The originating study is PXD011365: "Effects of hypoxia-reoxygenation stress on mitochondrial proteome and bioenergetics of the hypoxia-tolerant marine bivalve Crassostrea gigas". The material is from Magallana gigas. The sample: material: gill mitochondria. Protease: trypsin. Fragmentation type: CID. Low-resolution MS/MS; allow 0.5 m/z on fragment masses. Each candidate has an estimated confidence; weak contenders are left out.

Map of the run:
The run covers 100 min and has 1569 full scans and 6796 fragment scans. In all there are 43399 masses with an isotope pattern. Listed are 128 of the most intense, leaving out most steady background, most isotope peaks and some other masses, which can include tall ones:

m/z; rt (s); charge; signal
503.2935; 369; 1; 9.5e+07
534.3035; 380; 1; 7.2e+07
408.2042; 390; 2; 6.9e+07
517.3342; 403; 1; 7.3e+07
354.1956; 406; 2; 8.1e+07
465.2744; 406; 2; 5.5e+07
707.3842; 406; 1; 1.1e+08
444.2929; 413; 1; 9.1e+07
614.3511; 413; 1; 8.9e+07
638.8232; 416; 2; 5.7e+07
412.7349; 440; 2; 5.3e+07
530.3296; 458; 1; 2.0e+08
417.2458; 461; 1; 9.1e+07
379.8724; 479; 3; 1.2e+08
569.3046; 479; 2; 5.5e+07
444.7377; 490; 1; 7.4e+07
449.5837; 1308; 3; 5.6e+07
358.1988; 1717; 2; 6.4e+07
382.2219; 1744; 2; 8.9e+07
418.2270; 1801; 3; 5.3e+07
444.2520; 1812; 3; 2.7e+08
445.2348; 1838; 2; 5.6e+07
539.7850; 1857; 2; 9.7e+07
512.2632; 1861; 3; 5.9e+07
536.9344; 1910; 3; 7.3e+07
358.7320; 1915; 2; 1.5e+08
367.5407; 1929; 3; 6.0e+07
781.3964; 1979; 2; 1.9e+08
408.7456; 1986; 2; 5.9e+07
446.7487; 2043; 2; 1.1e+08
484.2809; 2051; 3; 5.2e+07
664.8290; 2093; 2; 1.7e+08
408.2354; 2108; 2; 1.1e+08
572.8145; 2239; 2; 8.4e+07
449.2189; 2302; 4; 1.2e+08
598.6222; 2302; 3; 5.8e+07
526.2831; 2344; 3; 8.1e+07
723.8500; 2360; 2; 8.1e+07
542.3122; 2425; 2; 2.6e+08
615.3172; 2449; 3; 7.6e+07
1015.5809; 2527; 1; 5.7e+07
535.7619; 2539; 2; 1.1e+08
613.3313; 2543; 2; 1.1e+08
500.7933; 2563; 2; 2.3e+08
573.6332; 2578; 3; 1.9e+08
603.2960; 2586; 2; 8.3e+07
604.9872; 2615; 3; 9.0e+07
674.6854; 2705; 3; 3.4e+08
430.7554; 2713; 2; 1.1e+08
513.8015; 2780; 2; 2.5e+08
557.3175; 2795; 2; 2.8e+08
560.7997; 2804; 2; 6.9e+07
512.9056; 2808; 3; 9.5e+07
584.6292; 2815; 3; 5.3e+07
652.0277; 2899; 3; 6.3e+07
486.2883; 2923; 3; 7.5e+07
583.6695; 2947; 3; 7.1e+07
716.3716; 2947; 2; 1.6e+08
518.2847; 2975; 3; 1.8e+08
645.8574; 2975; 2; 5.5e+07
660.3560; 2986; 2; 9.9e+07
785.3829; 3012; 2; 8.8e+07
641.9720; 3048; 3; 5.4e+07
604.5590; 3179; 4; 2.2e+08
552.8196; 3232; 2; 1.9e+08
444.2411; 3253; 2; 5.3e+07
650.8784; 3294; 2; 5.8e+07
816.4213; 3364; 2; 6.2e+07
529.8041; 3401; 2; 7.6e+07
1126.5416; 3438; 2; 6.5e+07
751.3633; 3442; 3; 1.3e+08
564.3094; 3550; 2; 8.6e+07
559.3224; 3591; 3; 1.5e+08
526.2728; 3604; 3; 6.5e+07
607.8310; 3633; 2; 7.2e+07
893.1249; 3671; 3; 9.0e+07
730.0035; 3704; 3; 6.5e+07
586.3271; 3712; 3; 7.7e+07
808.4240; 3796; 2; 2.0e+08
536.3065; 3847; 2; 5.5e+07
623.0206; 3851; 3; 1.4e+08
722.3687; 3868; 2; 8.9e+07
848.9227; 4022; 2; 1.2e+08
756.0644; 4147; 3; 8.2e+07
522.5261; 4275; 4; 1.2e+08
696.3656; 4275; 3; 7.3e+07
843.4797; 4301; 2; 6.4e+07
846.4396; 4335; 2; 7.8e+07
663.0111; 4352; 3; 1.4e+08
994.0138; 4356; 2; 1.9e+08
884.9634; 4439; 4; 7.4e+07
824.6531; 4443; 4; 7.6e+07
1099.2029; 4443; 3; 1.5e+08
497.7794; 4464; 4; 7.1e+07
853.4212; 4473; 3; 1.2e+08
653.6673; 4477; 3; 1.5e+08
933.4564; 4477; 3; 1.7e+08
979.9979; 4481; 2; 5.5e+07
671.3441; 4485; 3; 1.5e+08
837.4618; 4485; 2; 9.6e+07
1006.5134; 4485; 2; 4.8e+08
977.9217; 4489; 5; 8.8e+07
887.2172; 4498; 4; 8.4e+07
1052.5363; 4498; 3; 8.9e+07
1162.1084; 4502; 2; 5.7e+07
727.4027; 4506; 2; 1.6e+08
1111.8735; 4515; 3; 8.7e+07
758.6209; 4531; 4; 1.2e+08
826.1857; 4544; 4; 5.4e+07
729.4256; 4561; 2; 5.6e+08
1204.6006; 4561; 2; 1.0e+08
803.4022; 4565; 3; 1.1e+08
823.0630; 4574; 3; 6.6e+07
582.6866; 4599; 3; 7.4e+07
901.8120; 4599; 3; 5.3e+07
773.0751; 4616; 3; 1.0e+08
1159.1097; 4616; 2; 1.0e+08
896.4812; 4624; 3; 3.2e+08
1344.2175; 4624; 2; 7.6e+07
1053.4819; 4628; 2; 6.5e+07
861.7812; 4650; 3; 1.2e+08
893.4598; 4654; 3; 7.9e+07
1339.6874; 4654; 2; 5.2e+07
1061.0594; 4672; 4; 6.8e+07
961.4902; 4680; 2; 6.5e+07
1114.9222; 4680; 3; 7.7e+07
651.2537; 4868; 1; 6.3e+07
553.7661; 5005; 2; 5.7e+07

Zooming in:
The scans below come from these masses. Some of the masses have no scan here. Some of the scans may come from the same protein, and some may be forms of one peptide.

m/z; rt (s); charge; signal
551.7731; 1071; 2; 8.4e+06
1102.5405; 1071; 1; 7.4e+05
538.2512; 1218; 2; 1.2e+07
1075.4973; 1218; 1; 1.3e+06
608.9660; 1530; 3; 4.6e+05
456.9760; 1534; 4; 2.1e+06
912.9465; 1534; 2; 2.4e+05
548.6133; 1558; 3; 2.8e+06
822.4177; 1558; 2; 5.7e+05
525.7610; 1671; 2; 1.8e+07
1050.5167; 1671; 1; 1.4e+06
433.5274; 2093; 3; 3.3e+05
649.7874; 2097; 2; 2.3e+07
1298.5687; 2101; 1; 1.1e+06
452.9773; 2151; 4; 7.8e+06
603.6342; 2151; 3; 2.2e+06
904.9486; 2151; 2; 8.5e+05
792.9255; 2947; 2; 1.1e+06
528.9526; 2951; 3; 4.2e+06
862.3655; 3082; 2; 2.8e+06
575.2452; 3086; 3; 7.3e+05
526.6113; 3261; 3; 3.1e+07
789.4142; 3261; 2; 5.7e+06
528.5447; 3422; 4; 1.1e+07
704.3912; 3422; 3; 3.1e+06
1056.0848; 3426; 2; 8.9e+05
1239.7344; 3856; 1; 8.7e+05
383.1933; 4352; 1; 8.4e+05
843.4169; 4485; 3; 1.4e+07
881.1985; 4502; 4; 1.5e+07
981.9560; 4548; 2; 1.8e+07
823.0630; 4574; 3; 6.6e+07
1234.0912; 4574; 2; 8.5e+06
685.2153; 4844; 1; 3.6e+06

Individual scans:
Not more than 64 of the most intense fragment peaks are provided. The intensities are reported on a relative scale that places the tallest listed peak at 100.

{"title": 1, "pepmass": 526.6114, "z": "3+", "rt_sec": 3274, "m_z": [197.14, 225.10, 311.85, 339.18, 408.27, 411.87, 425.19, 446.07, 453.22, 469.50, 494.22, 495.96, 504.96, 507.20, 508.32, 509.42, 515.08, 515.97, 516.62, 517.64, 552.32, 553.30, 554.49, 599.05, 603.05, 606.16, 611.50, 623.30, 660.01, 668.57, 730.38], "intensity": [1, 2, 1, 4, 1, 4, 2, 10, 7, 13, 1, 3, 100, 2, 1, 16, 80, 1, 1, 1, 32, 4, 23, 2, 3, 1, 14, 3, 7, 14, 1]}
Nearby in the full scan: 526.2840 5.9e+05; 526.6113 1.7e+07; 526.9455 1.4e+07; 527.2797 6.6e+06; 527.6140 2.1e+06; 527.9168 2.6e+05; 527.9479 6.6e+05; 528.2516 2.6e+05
Marked peaks: 411.87 -> y(7) 2+; 469.50 -> y(8) 2+; 504.96 -> y(9) 2+; 554.49 -> y(10) 2+; 611.50 -> y(11) 2+; 668.57 -> y(12) 2+; 446.07 -> y(12) 3+; 495.96 -> y(9)-H2O 2+; 339.18 -> b(3)-H2O; 453.22 -> b(4)-H2O; 552.32 -> b(5)-H2O; 623.30 -> b(6)-H2O
Likeliest peptide: ELNNVADAEKFLSK
P(correct): 0.99

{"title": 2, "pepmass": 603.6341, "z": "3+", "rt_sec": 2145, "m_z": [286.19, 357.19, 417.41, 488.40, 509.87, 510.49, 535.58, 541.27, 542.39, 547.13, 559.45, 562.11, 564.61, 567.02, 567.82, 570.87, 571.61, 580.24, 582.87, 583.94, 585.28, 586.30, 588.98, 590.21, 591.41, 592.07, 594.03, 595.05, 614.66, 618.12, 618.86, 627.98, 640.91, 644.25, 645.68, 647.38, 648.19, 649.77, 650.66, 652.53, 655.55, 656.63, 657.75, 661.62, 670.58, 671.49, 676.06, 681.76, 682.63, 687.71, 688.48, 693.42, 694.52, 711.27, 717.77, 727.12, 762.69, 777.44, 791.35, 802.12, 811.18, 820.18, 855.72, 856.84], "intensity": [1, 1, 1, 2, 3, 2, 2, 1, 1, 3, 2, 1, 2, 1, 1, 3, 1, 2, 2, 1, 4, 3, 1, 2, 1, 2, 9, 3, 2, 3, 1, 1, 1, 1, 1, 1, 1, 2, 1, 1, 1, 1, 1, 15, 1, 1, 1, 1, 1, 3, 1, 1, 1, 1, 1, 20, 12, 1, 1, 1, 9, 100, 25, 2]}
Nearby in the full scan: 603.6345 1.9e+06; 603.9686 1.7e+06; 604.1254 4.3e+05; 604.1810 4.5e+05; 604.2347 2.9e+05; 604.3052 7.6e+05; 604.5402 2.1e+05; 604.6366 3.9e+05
Marked peaks: 509.87 -> y(9) 2+; 618.12 -> y(11) 2+; 661.62 -> y(12) 2+; 727.12 -> y(13) 2+; 762.69 -> y(14) 2+; 820.18 -> y(15) 2+; 855.72 -> y(16) 2+; 570.87 -> y(16) 3+; 590.21 -> b(11) 2+; 811.18 -> y(15)-H2O 2+
Likeliest peptide: VADAMSTDLKFAHTSSK
P(correct): 0.99

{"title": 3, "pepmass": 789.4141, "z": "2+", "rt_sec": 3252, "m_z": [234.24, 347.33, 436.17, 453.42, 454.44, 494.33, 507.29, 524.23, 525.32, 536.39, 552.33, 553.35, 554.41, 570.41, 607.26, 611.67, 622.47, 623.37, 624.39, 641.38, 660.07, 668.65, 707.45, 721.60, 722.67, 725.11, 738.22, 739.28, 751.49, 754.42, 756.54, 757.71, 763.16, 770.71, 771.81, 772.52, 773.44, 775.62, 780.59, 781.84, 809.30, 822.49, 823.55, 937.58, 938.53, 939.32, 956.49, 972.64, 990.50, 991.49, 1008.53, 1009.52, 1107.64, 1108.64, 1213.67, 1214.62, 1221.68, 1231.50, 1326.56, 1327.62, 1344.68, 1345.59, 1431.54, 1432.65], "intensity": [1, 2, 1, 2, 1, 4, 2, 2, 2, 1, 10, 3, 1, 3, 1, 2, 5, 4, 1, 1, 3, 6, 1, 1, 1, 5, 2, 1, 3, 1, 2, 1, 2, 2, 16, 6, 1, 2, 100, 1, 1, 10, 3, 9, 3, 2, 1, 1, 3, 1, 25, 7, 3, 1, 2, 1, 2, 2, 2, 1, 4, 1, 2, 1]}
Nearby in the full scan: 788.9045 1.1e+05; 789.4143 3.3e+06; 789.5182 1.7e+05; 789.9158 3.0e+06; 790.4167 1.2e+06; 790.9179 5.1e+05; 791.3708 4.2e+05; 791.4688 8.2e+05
Marked peaks: 494.33 -> y(4); 622.47 -> y(5); 751.49 -> y(6); 822.49 -> y(7); 937.58 -> y(8); 1008.53 -> y(9); 1107.64 -> y(10); 668.65 -> y(12) 2+; 725.11 -> y(13) 2+; 570.41 -> b(5); 756.54 -> b(7); 1344.68 -> b(12); 990.50 -> y(9)-H2O; 552.33 -> b(5)-H2O; 780.59 -> precursor-H2O 2+; 757.71 -> b(7) iso1; 823.55 -> y(7) iso1; 991.49 -> y(9)-H2O iso1; 1009.52 -> y(9) iso1; 1108.64 -> y(10) iso1; 1345.59 -> b(12) iso1
Likeliest peptide: ELNNVADAEKFLSK
P(correct): 0.99

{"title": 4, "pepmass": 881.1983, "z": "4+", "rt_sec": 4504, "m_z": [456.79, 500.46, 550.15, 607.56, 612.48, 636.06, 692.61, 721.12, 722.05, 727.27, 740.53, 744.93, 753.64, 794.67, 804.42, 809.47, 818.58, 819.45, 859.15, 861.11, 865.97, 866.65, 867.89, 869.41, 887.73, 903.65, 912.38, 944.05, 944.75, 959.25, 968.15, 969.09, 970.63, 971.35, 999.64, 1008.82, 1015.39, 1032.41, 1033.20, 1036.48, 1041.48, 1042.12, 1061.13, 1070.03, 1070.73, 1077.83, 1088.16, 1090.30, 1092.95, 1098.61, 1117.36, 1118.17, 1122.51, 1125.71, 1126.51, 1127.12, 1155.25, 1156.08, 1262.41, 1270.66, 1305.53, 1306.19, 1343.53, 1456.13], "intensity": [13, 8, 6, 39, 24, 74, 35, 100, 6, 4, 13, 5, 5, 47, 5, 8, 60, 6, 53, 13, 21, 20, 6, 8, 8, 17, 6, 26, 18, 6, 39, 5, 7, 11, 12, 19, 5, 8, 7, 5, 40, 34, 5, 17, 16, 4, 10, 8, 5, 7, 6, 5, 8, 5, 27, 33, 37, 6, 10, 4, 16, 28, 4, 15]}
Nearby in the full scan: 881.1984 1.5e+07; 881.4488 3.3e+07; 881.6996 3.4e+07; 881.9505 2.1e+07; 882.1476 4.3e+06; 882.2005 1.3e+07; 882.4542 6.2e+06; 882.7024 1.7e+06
Marked peaks: 612.48 -> y(6); 740.53 -> y(7); 456.79 -> y(9) 2+; 999.64 -> y(10); 500.46 -> y(10) 2+; 1098.61 -> y(11); 607.56 -> y(12) 2+; 1270.66 -> y(13); 636.06 -> y(13) 2+; 692.61 -> y(14) 2+; 721.12 -> y(15) 2+; 794.67 -> y(16) 2+; 859.15 -> y(17) 2+; 887.73 -> y(18) 2+; 944.05 -> y(19) 2+; 1008.82 -> y(20) 2+; 1090.30 -> y(21) 2+; 727.27 -> y(21) 3+; 1015.39 -> y(29) 3+; 1088.16 -> y(31) 3+; 866.65 -> b(8); 818.58 -> b(14) 2+; 903.65 -> b(16) 2+; 968.15 -> b(17) 2+; 1041.48 -> b(18) 2+; 1070.03 -> b(19) 2+; 1126.51 -> b(20) 2+; 1155.25 -> b(21) 2+; 1262.41 -> b(23) 2+; 1305.53 -> b(24) 2+; 1456.13 -> b(27) 2+; 1061.13 -> b(19)-H2O 2+
Likeliest peptide: IFFAVSNSKDFSYELGEFGLGDVSGDKPVVAAR
P(correct): 0.99

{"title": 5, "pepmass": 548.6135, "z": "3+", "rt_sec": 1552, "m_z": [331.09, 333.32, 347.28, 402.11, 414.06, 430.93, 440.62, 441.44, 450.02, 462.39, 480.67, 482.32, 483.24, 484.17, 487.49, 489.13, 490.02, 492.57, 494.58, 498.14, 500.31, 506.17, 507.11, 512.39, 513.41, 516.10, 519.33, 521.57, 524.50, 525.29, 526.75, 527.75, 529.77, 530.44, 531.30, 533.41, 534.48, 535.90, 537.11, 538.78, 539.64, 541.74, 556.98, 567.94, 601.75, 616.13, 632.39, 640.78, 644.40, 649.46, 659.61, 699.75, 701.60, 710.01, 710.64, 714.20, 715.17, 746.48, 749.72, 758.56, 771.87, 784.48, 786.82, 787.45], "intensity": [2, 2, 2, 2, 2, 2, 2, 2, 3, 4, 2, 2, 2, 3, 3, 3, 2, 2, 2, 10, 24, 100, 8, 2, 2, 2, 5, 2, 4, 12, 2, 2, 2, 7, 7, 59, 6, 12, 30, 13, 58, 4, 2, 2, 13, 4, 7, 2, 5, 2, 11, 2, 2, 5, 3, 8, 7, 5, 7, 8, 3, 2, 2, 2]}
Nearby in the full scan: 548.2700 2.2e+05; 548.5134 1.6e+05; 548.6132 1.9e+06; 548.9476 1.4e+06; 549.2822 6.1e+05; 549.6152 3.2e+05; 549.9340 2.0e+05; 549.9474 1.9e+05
Marked peaks: 347.28 -> y(3); 462.39 -> y(4); 533.41 -> y(5); 632.39 -> y(6); 746.48 -> y(7); 430.93 -> y(8) 2+; 487.49 -> y(9) 2+; 659.61 -> y(12) 2+; 710.01 -> y(13) 2+; 758.56 -> y(14) 2+; 506.17 -> y(14) 3+; 525.29 -> y(15) 3+ or b(6)-NH3; 534.48 -> y(5) iso1
Likeliest peptide: AGPTSKELNNVADAEK
P(correct): 0.99

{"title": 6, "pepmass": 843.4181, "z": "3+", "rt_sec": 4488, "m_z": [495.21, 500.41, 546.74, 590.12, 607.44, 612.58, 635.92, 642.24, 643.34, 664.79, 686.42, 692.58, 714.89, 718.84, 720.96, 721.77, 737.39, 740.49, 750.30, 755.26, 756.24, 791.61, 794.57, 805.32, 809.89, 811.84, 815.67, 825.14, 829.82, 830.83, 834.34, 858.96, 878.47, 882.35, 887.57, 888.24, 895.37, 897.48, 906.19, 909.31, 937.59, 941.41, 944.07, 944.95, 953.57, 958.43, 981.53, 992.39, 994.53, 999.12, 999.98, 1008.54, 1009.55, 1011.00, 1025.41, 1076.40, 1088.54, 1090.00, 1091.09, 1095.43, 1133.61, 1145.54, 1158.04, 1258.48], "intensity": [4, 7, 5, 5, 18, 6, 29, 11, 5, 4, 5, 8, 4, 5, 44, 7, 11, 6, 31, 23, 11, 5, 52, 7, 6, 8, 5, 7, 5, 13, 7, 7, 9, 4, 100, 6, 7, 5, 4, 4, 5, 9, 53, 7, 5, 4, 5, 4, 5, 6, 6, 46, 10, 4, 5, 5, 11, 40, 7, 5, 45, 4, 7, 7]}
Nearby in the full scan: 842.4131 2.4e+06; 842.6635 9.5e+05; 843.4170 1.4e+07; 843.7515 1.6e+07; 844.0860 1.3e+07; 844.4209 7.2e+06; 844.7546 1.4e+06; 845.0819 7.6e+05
Compared with scan 4, this peptide measures about 993.53 Da lighter. Shared peaks include scan 4's y(14) 2+, y(15) 2+, y(16) 2+, y(17) 2+, y(18) 2+, y(19) 2+, y(20) 2+ and y(21) 2+.
Marked peaks: 740.49 -> y(7); 607.44 -> y(12) 2+; 635.92 -> y(13) 2+; 692.58 -> y(14) 2+; 720.96 -> y(15) 2+; 794.57 -> y(16) 2+; 858.96 -> y(17) 2+; 887.57 -> y(18) 2+; 944.07 -> y(19) 2+; 1008.54 -> y(20) 2+; 1090.00 -> y(21) 2+; 1133.61 -> y(22) 2+; 642.24 -> b(5); 755.26 -> b(6); 941.41 -> b(8); 1088.54 -> b(9); 1145.54 -> b(10); 1258.48 -> b(11); 981.53 -> y(10)-H2O; 878.47 -> y(18)-H2O 2+; 495.21 -> b(4)-H2O; 737.39 -> b(6)-H2O; 643.34 -> b(5) iso1; 756.24 -> b(6) iso1
Likeliest peptide: DFSYELGEFGLGDVSGDKPVVAAR
P(correct): 0.99

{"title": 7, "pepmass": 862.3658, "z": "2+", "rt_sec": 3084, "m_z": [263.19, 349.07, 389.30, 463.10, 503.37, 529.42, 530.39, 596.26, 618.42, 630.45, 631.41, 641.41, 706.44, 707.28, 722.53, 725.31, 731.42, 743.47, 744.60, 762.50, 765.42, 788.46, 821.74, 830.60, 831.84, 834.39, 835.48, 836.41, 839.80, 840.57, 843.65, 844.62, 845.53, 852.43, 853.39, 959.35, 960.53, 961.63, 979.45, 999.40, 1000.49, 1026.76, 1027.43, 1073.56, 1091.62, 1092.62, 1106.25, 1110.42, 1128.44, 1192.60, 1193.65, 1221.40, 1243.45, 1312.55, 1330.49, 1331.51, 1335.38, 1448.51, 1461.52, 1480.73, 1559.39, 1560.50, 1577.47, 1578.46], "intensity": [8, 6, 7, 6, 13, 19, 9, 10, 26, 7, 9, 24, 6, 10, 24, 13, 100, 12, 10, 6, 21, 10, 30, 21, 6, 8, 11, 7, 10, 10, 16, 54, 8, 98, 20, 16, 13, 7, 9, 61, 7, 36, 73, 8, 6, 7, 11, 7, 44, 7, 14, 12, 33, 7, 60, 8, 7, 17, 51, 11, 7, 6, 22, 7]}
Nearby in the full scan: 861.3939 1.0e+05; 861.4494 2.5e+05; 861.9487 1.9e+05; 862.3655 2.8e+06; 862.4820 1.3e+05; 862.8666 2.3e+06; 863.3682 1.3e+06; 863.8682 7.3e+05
Marked peaks: 389.30 -> y(3); 503.37 -> y(4); 618.42 -> y(5); 765.42 -> y(6); 852.43 -> y(7); 999.40 -> y(8); 1128.44 -> y(9); 1243.45 -> y(10); 1330.49 -> y(11); 1461.52 -> y(12); 731.42 -> y(12) 2+; 263.19 -> b(2); 596.26 -> b(5); 725.31 -> b(6); 959.35 -> b(8); 1106.25 -> b(9); 1221.40 -> b(10); 1335.38 -> b(11); 1448.51 -> b(12); 1577.47 -> b(13); 834.39 -> y(7)-H2O; 1110.42 -> y(9)-H2O; 1312.55 -> y(11)-H2O; 463.10 -> b(4)-H2O; 707.28 -> b(6)-H2O; 1000.49 -> y(8) iso1; 1331.51 -> y(11) iso1; 1578.46 -> b(13) iso1
Likeliest peptide: YVMSDEFSM[+15.9949]DNLEK
P(correct): 0.99

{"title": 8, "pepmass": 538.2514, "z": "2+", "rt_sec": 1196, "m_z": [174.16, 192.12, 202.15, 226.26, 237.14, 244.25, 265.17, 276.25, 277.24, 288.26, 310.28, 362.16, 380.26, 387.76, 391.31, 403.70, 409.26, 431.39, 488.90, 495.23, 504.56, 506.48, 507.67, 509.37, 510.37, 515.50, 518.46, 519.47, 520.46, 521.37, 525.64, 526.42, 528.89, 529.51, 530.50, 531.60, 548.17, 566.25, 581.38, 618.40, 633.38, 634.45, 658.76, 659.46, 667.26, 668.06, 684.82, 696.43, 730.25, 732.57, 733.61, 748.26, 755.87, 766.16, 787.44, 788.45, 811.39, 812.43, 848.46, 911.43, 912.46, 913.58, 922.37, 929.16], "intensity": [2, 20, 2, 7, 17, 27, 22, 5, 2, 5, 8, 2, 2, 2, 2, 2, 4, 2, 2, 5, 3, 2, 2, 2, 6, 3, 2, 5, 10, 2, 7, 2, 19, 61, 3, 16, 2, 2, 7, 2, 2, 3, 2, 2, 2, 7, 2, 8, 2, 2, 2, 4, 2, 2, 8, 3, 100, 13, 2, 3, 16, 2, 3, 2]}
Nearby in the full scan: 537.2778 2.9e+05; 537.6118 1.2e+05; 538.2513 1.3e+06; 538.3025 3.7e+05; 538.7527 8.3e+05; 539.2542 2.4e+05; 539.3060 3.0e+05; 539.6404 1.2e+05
Marked peaks: 310.28 -> y(2); 409.26 -> y(3); 510.37 -> y(4); 581.38 -> y(5); 696.43 -> y(6); 811.39 -> y(7); 912.46 -> y(8); 265.17 -> b(2); 380.26 -> b(3); 495.23 -> b(4); 566.25 -> b(5); 667.26 -> b(6); 391.31 -> y(3)-H2O; 362.16 -> b(3)-H2O; 748.26 -> b(7)-H2O; 911.43 -> b(8)-H2O; 237.14 -> a(2); 529.51 -> precursor-H2O 2+; 812.43 -> y(7) iso1; 913.58 -> y(8) iso1
Likeliest peptide: YTDDATVYK
P(correct): 0.99

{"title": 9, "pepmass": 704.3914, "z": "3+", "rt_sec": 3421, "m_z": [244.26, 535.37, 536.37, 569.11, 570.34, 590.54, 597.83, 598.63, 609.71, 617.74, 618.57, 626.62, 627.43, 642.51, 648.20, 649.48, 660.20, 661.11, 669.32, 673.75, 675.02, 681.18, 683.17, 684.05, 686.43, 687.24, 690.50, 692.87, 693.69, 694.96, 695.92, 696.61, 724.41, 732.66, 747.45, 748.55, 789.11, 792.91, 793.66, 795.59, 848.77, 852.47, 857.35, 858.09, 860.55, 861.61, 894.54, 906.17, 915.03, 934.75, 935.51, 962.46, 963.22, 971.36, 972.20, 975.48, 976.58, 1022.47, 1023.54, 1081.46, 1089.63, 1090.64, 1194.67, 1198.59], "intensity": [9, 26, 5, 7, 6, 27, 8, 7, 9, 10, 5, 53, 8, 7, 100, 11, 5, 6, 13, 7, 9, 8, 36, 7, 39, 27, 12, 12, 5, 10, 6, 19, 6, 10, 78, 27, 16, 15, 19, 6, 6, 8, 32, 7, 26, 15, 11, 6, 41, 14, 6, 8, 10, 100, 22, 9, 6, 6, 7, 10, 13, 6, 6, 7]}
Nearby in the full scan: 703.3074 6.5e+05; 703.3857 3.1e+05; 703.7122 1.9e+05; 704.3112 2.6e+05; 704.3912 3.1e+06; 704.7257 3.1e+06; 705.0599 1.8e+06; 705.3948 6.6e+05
Marked peaks: 244.26 -> y(2); 535.37 -> y(4); 860.55 -> y(7); 975.48 -> y(8); 1089.63 -> y(9); 609.71 -> y(10) 2+; 792.91 -> y(13) 2+; 857.35 -> y(14) 2+; 971.36 -> y(16) 2+; 690.50 -> b(6); 894.54 -> b(8); 1022.47 -> b(9); 569.11 -> b(10) 2+; 626.62 -> b(11) 2+; 732.66 -> b(13) 2+; 789.11 -> b(14) 2+; 934.75 -> b(16) 2+; 683.17 -> y(11) 2+ or b(12) 2+; 747.45 -> y(6) or b(7); 861.61 -> y(7) iso1; 976.58 -> y(8) iso1; 1090.64 -> y(9) iso1
Likeliest peptide: AVLDKYGFKNDIVLYQPK
P(correct): 0.99

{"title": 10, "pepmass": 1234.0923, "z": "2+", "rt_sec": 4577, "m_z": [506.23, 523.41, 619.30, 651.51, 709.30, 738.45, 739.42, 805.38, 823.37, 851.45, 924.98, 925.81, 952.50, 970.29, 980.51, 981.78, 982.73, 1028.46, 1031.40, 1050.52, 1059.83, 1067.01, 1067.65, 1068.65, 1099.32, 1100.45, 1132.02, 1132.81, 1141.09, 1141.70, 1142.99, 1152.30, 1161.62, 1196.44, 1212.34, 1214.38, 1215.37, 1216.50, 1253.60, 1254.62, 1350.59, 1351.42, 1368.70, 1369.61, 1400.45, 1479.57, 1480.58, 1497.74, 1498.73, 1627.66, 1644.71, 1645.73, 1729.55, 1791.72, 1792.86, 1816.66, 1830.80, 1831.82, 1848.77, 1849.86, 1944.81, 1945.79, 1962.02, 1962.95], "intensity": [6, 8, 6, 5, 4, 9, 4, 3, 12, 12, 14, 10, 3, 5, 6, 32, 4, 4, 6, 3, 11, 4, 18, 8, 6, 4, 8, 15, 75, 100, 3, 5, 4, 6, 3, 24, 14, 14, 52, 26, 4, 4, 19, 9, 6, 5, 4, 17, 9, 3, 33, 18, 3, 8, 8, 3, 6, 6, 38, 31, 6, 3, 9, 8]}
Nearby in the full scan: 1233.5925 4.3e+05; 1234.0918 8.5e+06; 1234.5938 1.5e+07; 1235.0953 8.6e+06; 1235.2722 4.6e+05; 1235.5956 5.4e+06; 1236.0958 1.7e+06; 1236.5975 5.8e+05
Marked peaks: 523.41 -> y(4); 651.51 -> y(5); 738.45 -> y(6); 851.45 -> y(7); 980.51 -> y(8); 1067.65 -> y(9); 1253.60 -> y(11); 1368.70 -> y(12); 1497.74 -> y(13); 1644.71 -> y(14); 1791.72 -> y(15); 1848.77 -> y(16); 924.98 -> y(16) 2+; 1962.02 -> y(17); 981.78 -> y(17) 2+; 1059.83 -> y(19) 2+; 1141.09 -> y(20) 2+; 619.30 -> b(6); 823.37 -> b(8); 970.29 -> b(9); 1099.32 -> b(10); 1214.38 -> b(11); 1400.45 -> b(13); 1729.55 -> b(16); 1816.66 -> b(17); 1350.59 -> y(12)-H2O; 1479.57 -> y(13)-H2O; 1627.66 -> y(14)-NH3; 1830.80 -> y(16)-H2O; 1132.02 -> y(20)-H2O 2+; 805.38 -> b(8)-H2O; 952.50 -> b(9)-H2O; 739.42 -> y(6) iso1; 1068.65 -> y(9) iso1; 1100.45 -> b(10) iso1; 1215.37 -> b(11) iso1; 1254.62 -> y(11) iso1; 1369.61 -> y(12) iso1; 1498.73 -> y(13) iso1; 1645.73 -> y(14) iso1; 1792.86 -> y(15) iso1; 1849.86 -> y(16) iso1; 1962.95 -> y(17) iso1
Likeliest peptide: ADYGVIGFFEDGESELSKTFQK
P(correct): 0.99

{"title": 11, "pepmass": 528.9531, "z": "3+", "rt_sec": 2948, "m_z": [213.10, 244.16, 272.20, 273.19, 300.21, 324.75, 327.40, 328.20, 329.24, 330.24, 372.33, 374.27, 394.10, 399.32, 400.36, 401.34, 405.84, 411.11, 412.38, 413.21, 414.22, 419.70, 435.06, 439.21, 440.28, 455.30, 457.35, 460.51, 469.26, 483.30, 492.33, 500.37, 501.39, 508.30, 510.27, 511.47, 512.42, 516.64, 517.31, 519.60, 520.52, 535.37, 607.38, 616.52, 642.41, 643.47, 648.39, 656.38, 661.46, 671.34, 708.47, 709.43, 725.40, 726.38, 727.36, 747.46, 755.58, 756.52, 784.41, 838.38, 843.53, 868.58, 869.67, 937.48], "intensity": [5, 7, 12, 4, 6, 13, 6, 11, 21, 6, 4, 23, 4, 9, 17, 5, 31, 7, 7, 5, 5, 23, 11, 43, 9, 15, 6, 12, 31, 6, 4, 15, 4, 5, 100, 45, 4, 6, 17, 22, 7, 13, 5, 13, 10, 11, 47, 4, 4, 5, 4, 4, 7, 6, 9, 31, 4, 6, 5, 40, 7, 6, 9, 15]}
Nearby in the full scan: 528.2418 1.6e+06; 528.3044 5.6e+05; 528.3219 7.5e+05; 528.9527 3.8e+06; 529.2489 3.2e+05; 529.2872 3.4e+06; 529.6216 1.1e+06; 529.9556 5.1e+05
Compared with scan 9, this peptide measures about 526.31 Da lighter. Recurring here: that scan's y(2) and y(4). Shifted by that mass, divided by the ion's charge: that scan's b(13) 2+ to 469.26 (b(8) 2+ here), b(16) 2+ to 671.34 (b(11) 2+ here).
Marked peaks: 244.16 -> y(2); 372.33 -> y(3); 535.37 -> y(4); 648.39 -> y(5); 324.75 -> y(5) 2+; 747.46 -> y(6); 374.27 -> y(6) 2+; 725.40 -> b(6); 838.38 -> b(7); 419.70 -> b(7) 2+; 937.48 -> b(8); 469.26 -> b(8) 2+; 607.38 -> b(10) 2+; 671.34 -> b(11) 2+; 843.53 -> y(7)-NH3
Likeliest peptide: YGFKNDIVLYQPK
P(correct): 0.99

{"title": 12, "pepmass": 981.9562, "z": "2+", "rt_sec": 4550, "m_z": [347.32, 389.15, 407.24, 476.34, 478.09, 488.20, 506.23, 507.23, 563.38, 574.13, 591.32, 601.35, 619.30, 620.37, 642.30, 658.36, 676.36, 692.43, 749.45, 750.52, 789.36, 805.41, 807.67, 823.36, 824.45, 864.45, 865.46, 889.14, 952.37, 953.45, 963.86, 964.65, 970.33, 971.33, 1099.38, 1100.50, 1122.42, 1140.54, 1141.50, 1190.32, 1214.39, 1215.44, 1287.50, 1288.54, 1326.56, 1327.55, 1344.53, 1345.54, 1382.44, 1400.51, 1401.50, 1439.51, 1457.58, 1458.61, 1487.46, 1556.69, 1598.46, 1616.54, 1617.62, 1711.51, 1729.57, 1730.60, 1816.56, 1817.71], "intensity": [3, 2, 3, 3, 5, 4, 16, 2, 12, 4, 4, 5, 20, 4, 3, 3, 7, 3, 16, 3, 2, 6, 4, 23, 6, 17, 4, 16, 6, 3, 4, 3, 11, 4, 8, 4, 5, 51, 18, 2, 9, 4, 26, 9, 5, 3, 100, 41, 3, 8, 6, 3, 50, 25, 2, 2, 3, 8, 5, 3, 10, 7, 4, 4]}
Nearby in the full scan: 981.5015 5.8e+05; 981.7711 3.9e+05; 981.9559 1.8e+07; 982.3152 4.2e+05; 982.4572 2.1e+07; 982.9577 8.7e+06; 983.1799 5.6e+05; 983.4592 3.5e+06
Relative to scan 10, the neutral mass is about 504.27 Da lighter. Recurring here: that scan's b(6), b(8), b(9), b(10), b(11), b(13), b(16) and b(17). Moved by the same mass: that scan's y(7) to 347.32 (y(3) here), y(8) to 476.34 (y(4) here), y(9) to 563.38 (y(5) here), y(11) to 749.45 (y(7) here), y(12) to 864.45 (y(8) here).
Marked peaks: 347.32 -> y(3); 476.34 -> y(4); 563.38 -> y(5); 692.43 -> y(6); 749.45 -> y(7); 864.45 -> y(8); 1140.54 -> y(10); 1287.50 -> y(11); 1344.53 -> y(12); 1457.58 -> y(13); 1556.69 -> y(14); 889.14 -> y(16) 2+; 407.24 -> b(4); 506.23 -> b(5); 619.30 -> b(6); 676.36 -> b(7); 823.36 -> b(8); 970.33 -> b(9); 1099.38 -> b(10); 1214.39 -> b(11); 1400.51 -> b(13); 1487.46 -> b(14); 1616.54 -> b(15); 1729.57 -> b(16); 1816.56 -> b(17); 1122.42 -> y(10)-H2O; 1326.56 -> y(12)-H2O; 1439.51 -> y(13)-H2O; 389.15 -> b(4)-H2O; 488.20 -> b(5)-H2O; 601.35 -> b(6)-H2O; 658.36 -> b(7)-H2O; 805.41 -> b(8)-H2O; 952.37 -> b(9)-H2O; 1382.44 -> b(13)-H2O; 1598.46 -> b(15)-H2O; 478.09 -> a(5); 591.32 -> a(6); 507.23 -> b(5) iso1; 620.37 -> b(6) iso1; 750.52 -> y(7) iso1; 824.45 -> b(8) iso1; 865.46 -> y(8) iso1; 953.45 -> b(9)-H2O iso1; 971.33 -> b(9) iso1; 1100.50 -> b(10) iso1; 1141.50 -> y(10) iso1; 1215.44 -> b(11) iso1; 1288.54 -> y(11) iso1; 1345.54 -> y(12) iso1; 1401.50 -> b(13) iso1; 1458.61 -> y(13) iso1; 1617.62 -> b(15) iso1; 1730.60 -> b(16) iso1; 1817.71 -> b(17) iso1
Likeliest peptide: ADYGVIGFFEDGESELSK
P(correct): 0.99

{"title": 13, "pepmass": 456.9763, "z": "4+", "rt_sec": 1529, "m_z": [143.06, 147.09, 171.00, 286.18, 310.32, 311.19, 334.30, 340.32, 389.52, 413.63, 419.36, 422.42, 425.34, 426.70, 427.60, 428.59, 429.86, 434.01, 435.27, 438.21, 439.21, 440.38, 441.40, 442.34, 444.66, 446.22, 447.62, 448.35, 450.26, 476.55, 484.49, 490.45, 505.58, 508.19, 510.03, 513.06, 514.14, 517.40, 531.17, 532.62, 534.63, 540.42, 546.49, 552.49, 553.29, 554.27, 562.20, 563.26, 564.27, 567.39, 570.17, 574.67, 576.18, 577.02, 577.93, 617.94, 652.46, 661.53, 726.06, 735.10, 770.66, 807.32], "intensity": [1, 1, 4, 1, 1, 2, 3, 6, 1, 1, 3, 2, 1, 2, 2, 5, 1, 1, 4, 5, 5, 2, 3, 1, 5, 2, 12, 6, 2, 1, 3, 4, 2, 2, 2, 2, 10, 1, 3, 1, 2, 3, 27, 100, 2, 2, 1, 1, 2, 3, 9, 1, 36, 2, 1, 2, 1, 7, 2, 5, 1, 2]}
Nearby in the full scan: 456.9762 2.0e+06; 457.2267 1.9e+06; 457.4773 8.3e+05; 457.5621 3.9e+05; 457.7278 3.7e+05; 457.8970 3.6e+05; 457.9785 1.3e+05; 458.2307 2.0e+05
Relative to scan 2, this peptide measures about 16.00 Da heavier. Recurring here: scan 2's y(9) 2+ and y(12) 2+. Moved by the same mass, divided by the ion's charge: that scan's y(13) 2+ to 735.10, y(16) 3+ to 576.18.
Marked peaks: 422.42 -> y(4); 510.03 -> y(9) 2+; 567.39 -> y(10) 2+; 661.53 -> y(12) 2+; 735.10 -> y(13) 2+; 514.14 -> y(14) 3+; 552.49 -> y(15) 3+; 576.18 -> y(16) 3+; 171.00 -> b(2); 546.49 -> y(15)-H2O 3+; 570.17 -> y(16)-H2O 3+
Likeliest peptide: VADAM[+15.9949]STDLKFAHTSSK
P(correct): 0.99

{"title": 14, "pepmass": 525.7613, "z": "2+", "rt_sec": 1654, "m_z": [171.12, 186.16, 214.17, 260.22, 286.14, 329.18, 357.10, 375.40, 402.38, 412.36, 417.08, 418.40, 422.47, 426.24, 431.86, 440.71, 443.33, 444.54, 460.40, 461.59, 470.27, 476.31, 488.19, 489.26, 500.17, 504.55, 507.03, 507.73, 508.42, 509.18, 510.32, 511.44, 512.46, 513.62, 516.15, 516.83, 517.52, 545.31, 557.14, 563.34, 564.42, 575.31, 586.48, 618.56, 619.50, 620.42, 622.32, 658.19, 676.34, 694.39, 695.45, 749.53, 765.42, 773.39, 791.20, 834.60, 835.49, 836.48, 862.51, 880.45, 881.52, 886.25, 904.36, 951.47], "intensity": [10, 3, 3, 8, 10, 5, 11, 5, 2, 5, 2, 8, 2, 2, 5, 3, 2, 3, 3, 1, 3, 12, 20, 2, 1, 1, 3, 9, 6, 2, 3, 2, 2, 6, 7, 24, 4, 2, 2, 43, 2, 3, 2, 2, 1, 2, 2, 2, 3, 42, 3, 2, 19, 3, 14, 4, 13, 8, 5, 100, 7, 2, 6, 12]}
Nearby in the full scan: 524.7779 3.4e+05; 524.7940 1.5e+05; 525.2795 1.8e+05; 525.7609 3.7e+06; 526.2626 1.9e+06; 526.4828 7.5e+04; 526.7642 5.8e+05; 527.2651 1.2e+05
Marked peaks: 260.22 -> y(2); 476.31 -> y(4); 563.34 -> y(5); 694.39 -> y(6); 765.42 -> y(7); 880.45 -> y(8); 440.71 -> y(8) 2+; 951.47 -> y(9); 171.12 -> b(2); 286.14 -> b(3); 357.10 -> b(4); 488.19 -> b(5); 575.31 -> b(6); 791.20 -> b(8); 904.36 -> b(9); 862.51 -> y(8)-H2O; 470.27 -> b(5)-H2O; 773.39 -> b(8)-H2O; 329.18 -> a(4); 516.83 -> precursor-H2O 2+; 489.26 -> b(5) iso1; 564.42 -> y(5) iso1; 695.45 -> y(6) iso1; 881.52 -> y(8) iso1
Likeliest peptide: VADAMSTDLK
P(correct): 0.99

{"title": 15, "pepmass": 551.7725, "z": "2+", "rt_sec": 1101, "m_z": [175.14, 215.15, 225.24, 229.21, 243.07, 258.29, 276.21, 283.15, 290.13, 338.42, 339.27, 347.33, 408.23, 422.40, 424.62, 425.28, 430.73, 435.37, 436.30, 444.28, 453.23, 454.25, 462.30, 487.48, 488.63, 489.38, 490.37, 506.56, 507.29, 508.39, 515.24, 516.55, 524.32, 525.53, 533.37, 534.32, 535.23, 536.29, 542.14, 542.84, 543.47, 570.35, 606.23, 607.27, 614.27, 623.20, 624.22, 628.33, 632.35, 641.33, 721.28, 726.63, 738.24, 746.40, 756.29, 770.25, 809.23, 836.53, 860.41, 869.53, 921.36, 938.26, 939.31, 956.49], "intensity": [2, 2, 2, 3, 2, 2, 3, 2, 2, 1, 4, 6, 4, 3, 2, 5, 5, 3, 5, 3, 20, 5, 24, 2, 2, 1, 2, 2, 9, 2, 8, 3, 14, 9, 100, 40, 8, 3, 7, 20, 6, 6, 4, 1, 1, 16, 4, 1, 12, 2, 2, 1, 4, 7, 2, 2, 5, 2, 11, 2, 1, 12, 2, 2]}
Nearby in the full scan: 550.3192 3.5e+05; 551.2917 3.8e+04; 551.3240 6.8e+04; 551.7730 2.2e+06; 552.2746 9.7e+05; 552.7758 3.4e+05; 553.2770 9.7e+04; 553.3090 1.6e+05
Compared with scan 3, this peptide measures about 475.28 Da lighter. The peaks in common include that scan's b(5) and b(7). Shifted by that mass: scan 3's y(6) to 276.21 (y(2) here), y(7) to 347.33 (y(3) here), y(8) to 462.30 (y(4) here), y(9) to 533.37 (y(5) here), y(10) to 632.35 (y(6) here).
Marked peaks: 276.21 -> y(2); 347.33 -> y(3); 462.30 -> y(4); 533.37 -> y(5); 632.35 -> y(6); 746.40 -> y(7); 860.41 -> y(8); 430.73 -> y(8) 2+; 487.48 -> y(9) 2+; 570.35 -> b(5); 756.29 -> b(7); 444.28 -> y(4)-H2O; 515.24 -> y(5)-H2O; 225.24 -> b(2)-H2O; 339.27 -> b(3)-H2O; 453.23 -> b(4)-H2O; 542.84 -> precursor-H2O 2+; 534.32 -> y(5) iso1
Likeliest peptide: ELNNVADAEK
P(correct): 0.99

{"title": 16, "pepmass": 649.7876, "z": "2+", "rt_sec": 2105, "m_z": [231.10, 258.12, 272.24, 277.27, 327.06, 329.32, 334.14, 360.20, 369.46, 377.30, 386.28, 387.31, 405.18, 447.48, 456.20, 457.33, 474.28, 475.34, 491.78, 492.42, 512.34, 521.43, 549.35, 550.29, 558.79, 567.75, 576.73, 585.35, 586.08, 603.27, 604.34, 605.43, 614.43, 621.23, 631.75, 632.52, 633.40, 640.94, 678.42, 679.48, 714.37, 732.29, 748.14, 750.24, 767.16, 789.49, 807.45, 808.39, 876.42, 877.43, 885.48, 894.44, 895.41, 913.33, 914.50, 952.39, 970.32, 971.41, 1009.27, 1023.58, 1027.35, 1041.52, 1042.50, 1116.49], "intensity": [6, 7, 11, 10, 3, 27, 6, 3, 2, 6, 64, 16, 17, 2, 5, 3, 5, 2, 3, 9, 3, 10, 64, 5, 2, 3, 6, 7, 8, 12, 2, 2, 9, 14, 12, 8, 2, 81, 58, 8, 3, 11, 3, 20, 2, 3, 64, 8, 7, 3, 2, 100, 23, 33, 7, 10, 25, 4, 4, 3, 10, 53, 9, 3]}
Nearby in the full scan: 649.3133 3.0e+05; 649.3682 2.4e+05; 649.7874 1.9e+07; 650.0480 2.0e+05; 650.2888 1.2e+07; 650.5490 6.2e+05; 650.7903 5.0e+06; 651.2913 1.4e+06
Marked peaks: 272.24 -> y(2); 329.32 -> y(3); 386.28 -> y(4); 549.35 -> y(5); 678.42 -> y(6); 807.45 -> y(7); 894.44 -> y(8); 1041.52 -> y(9); 521.43 -> y(9) 2+; 586.08 -> y(10) 2+; 614.43 -> y(11) 2+; 258.12 -> b(3); 405.18 -> b(4); 492.42 -> b(5); 621.23 -> b(6); 750.24 -> b(7); 913.33 -> b(8); 970.32 -> b(9); 1027.35 -> b(10); 789.49 -> y(7)-H2O; 876.42 -> y(8)-H2O; 1023.58 -> y(9)-H2O; 474.28 -> b(5)-H2O; 603.27 -> b(6)-H2O; 732.29 -> b(7)-H2O; 952.39 -> b(9)-H2O; 377.30 -> a(4); 640.94 -> precursor-H2O 2+; 475.34 -> b(5)-H2O iso1; 550.29 -> y(5) iso1; 604.34 -> b(6)-H2O iso1; 679.48 -> y(6) iso1; 808.39 -> y(7) iso1; 914.50 -> b(8) iso1; 971.41 -> b(9) iso1; 1042.50 -> y(9) iso1
Likeliest peptide: AGEFSEEYGGPR
P(correct): 0.99

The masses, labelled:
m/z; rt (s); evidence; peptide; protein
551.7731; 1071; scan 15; ELNNVADAEK; Protein disulfide-isomerase (A0A8W8I1E8)
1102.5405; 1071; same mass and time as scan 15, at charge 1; ELNNVADAEK; Protein disulfide-isomerase (A0A8W8I1E8)
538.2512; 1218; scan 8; YTDDATVYK; Protein disulfide-isomerase (A0A8W8I1E8)
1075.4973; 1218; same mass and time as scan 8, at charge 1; YTDDATVYK; Protein disulfide-isomerase (A0A8W8I1E8)
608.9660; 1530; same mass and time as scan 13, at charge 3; VADAM[+15.9949]STDLKFAHTSSK; Protein disulfide-isomerase (A0A8W8I1E8)
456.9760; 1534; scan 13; VADAM[+15.9949]STDLKFAHTSSK; Protein disulfide-isomerase (A0A8W8I1E8)
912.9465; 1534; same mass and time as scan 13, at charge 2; VADAM[+15.9949]STDLKFAHTSSK; Protein disulfide-isomerase (A0A8W8I1E8)
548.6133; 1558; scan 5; AGPTSKELNNVADAEK; Protein disulfide-isomerase (A0A8W8I1E8)
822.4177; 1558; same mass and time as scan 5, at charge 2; AGPTSKELNNVADAEK; Protein disulfide-isomerase (A0A8W8I1E8)
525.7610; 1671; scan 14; VADAMSTDLK; Protein disulfide-isomerase (A0A8W8I1E8)
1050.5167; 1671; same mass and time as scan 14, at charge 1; VADAMSTDLK; Protein disulfide-isomerase (A0A8W8I1E8)
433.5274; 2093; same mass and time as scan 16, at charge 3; AGEFSEEYGGPR; Protein disulfide-isomerase (A0A8W8I1E8)
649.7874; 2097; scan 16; AGEFSEEYGGPR; Protein disulfide-isomerase (A0A8W8I1E8)
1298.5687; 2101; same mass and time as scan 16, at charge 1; AGEFSEEYGGPR; Protein disulfide-isomerase (A0A8W8I1E8)
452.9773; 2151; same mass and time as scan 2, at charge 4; VADAMSTDLKFAHTSSK; Protein disulfide-isomerase (A0A8W8I1E8)
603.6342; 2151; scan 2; VADAMSTDLKFAHTSSK; Protein disulfide-isomerase (A0A8W8I1E8)
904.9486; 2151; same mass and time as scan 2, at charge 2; VADAMSTDLKFAHTSSK; Protein disulfide-isomerase (A0A8W8I1E8)
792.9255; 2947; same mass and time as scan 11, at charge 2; YGFKNDIVLYQPK; Protein disulfide-isomerase (A0A8W8I1E8)
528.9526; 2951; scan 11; YGFKNDIVLYQPK; Protein disulfide-isomerase (A0A8W8I1E8)
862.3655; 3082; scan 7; YVMSDEFSM[+15.9949]DNLEK; Protein disulfide-isomerase (A0A8W8I1E8)
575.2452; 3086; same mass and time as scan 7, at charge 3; YVMSDEFSM[+15.9949]DNLEK; Protein disulfide-isomerase (A0A8W8I1E8)
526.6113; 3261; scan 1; ELNNVADAEKFLSK; Protein disulfide-isomerase (A0A8W8I1E8)
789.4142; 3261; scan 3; ELNNVADAEKFLSK; Protein disulfide-isomerase (A0A8W8I1E8)
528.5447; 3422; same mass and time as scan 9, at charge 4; AVLDKYGFKNDIVLYQPK; Protein disulfide-isomerase (A0A8W8I1E8)
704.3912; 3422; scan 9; AVLDKYGFKNDIVLYQPK; Protein disulfide-isomerase (A0A8W8I1E8)
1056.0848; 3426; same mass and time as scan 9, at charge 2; AVLDKYGFKNDIVLYQPK; Protein disulfide-isomerase (A0A8W8I1E8)
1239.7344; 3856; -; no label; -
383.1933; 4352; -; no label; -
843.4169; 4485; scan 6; DFSYELGEFGLGDVSGDKPVVAAR; Protein disulfide-isomerase (A0A8W8I1E8)
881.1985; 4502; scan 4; IFFAVSNSKDFSYELGEFGLGDVSGDKPVVAAR; Protein disulfide-isomerase (A0A8W8I1E8)
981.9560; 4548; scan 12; ADYGVIGFFEDGESELSK; Protein disulfide-isomerase (A0A8W8I1E8)
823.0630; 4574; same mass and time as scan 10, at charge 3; ADYGVIGFFEDGESELSKTFQK; Protein disulfide-isomerase (A0A8W8I1E8)
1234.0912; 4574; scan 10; ADYGVIGFFEDGESELSKTFQK; Protein disulfide-isomerase (A0A8W8I1E8)
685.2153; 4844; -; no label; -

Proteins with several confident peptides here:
- Scans 1, 2, 3, 4, 5, 6, 7, 8, 9, 10, 11, 12, 13, 14, 15 and 16: 14 peptides of Protein disulfide-isomerase (A0A8W8I1E8, Magallana gigas). These scans cover residues 100-111, 124-200, 213-221, 286-318 and 325-338 of its 492 residues.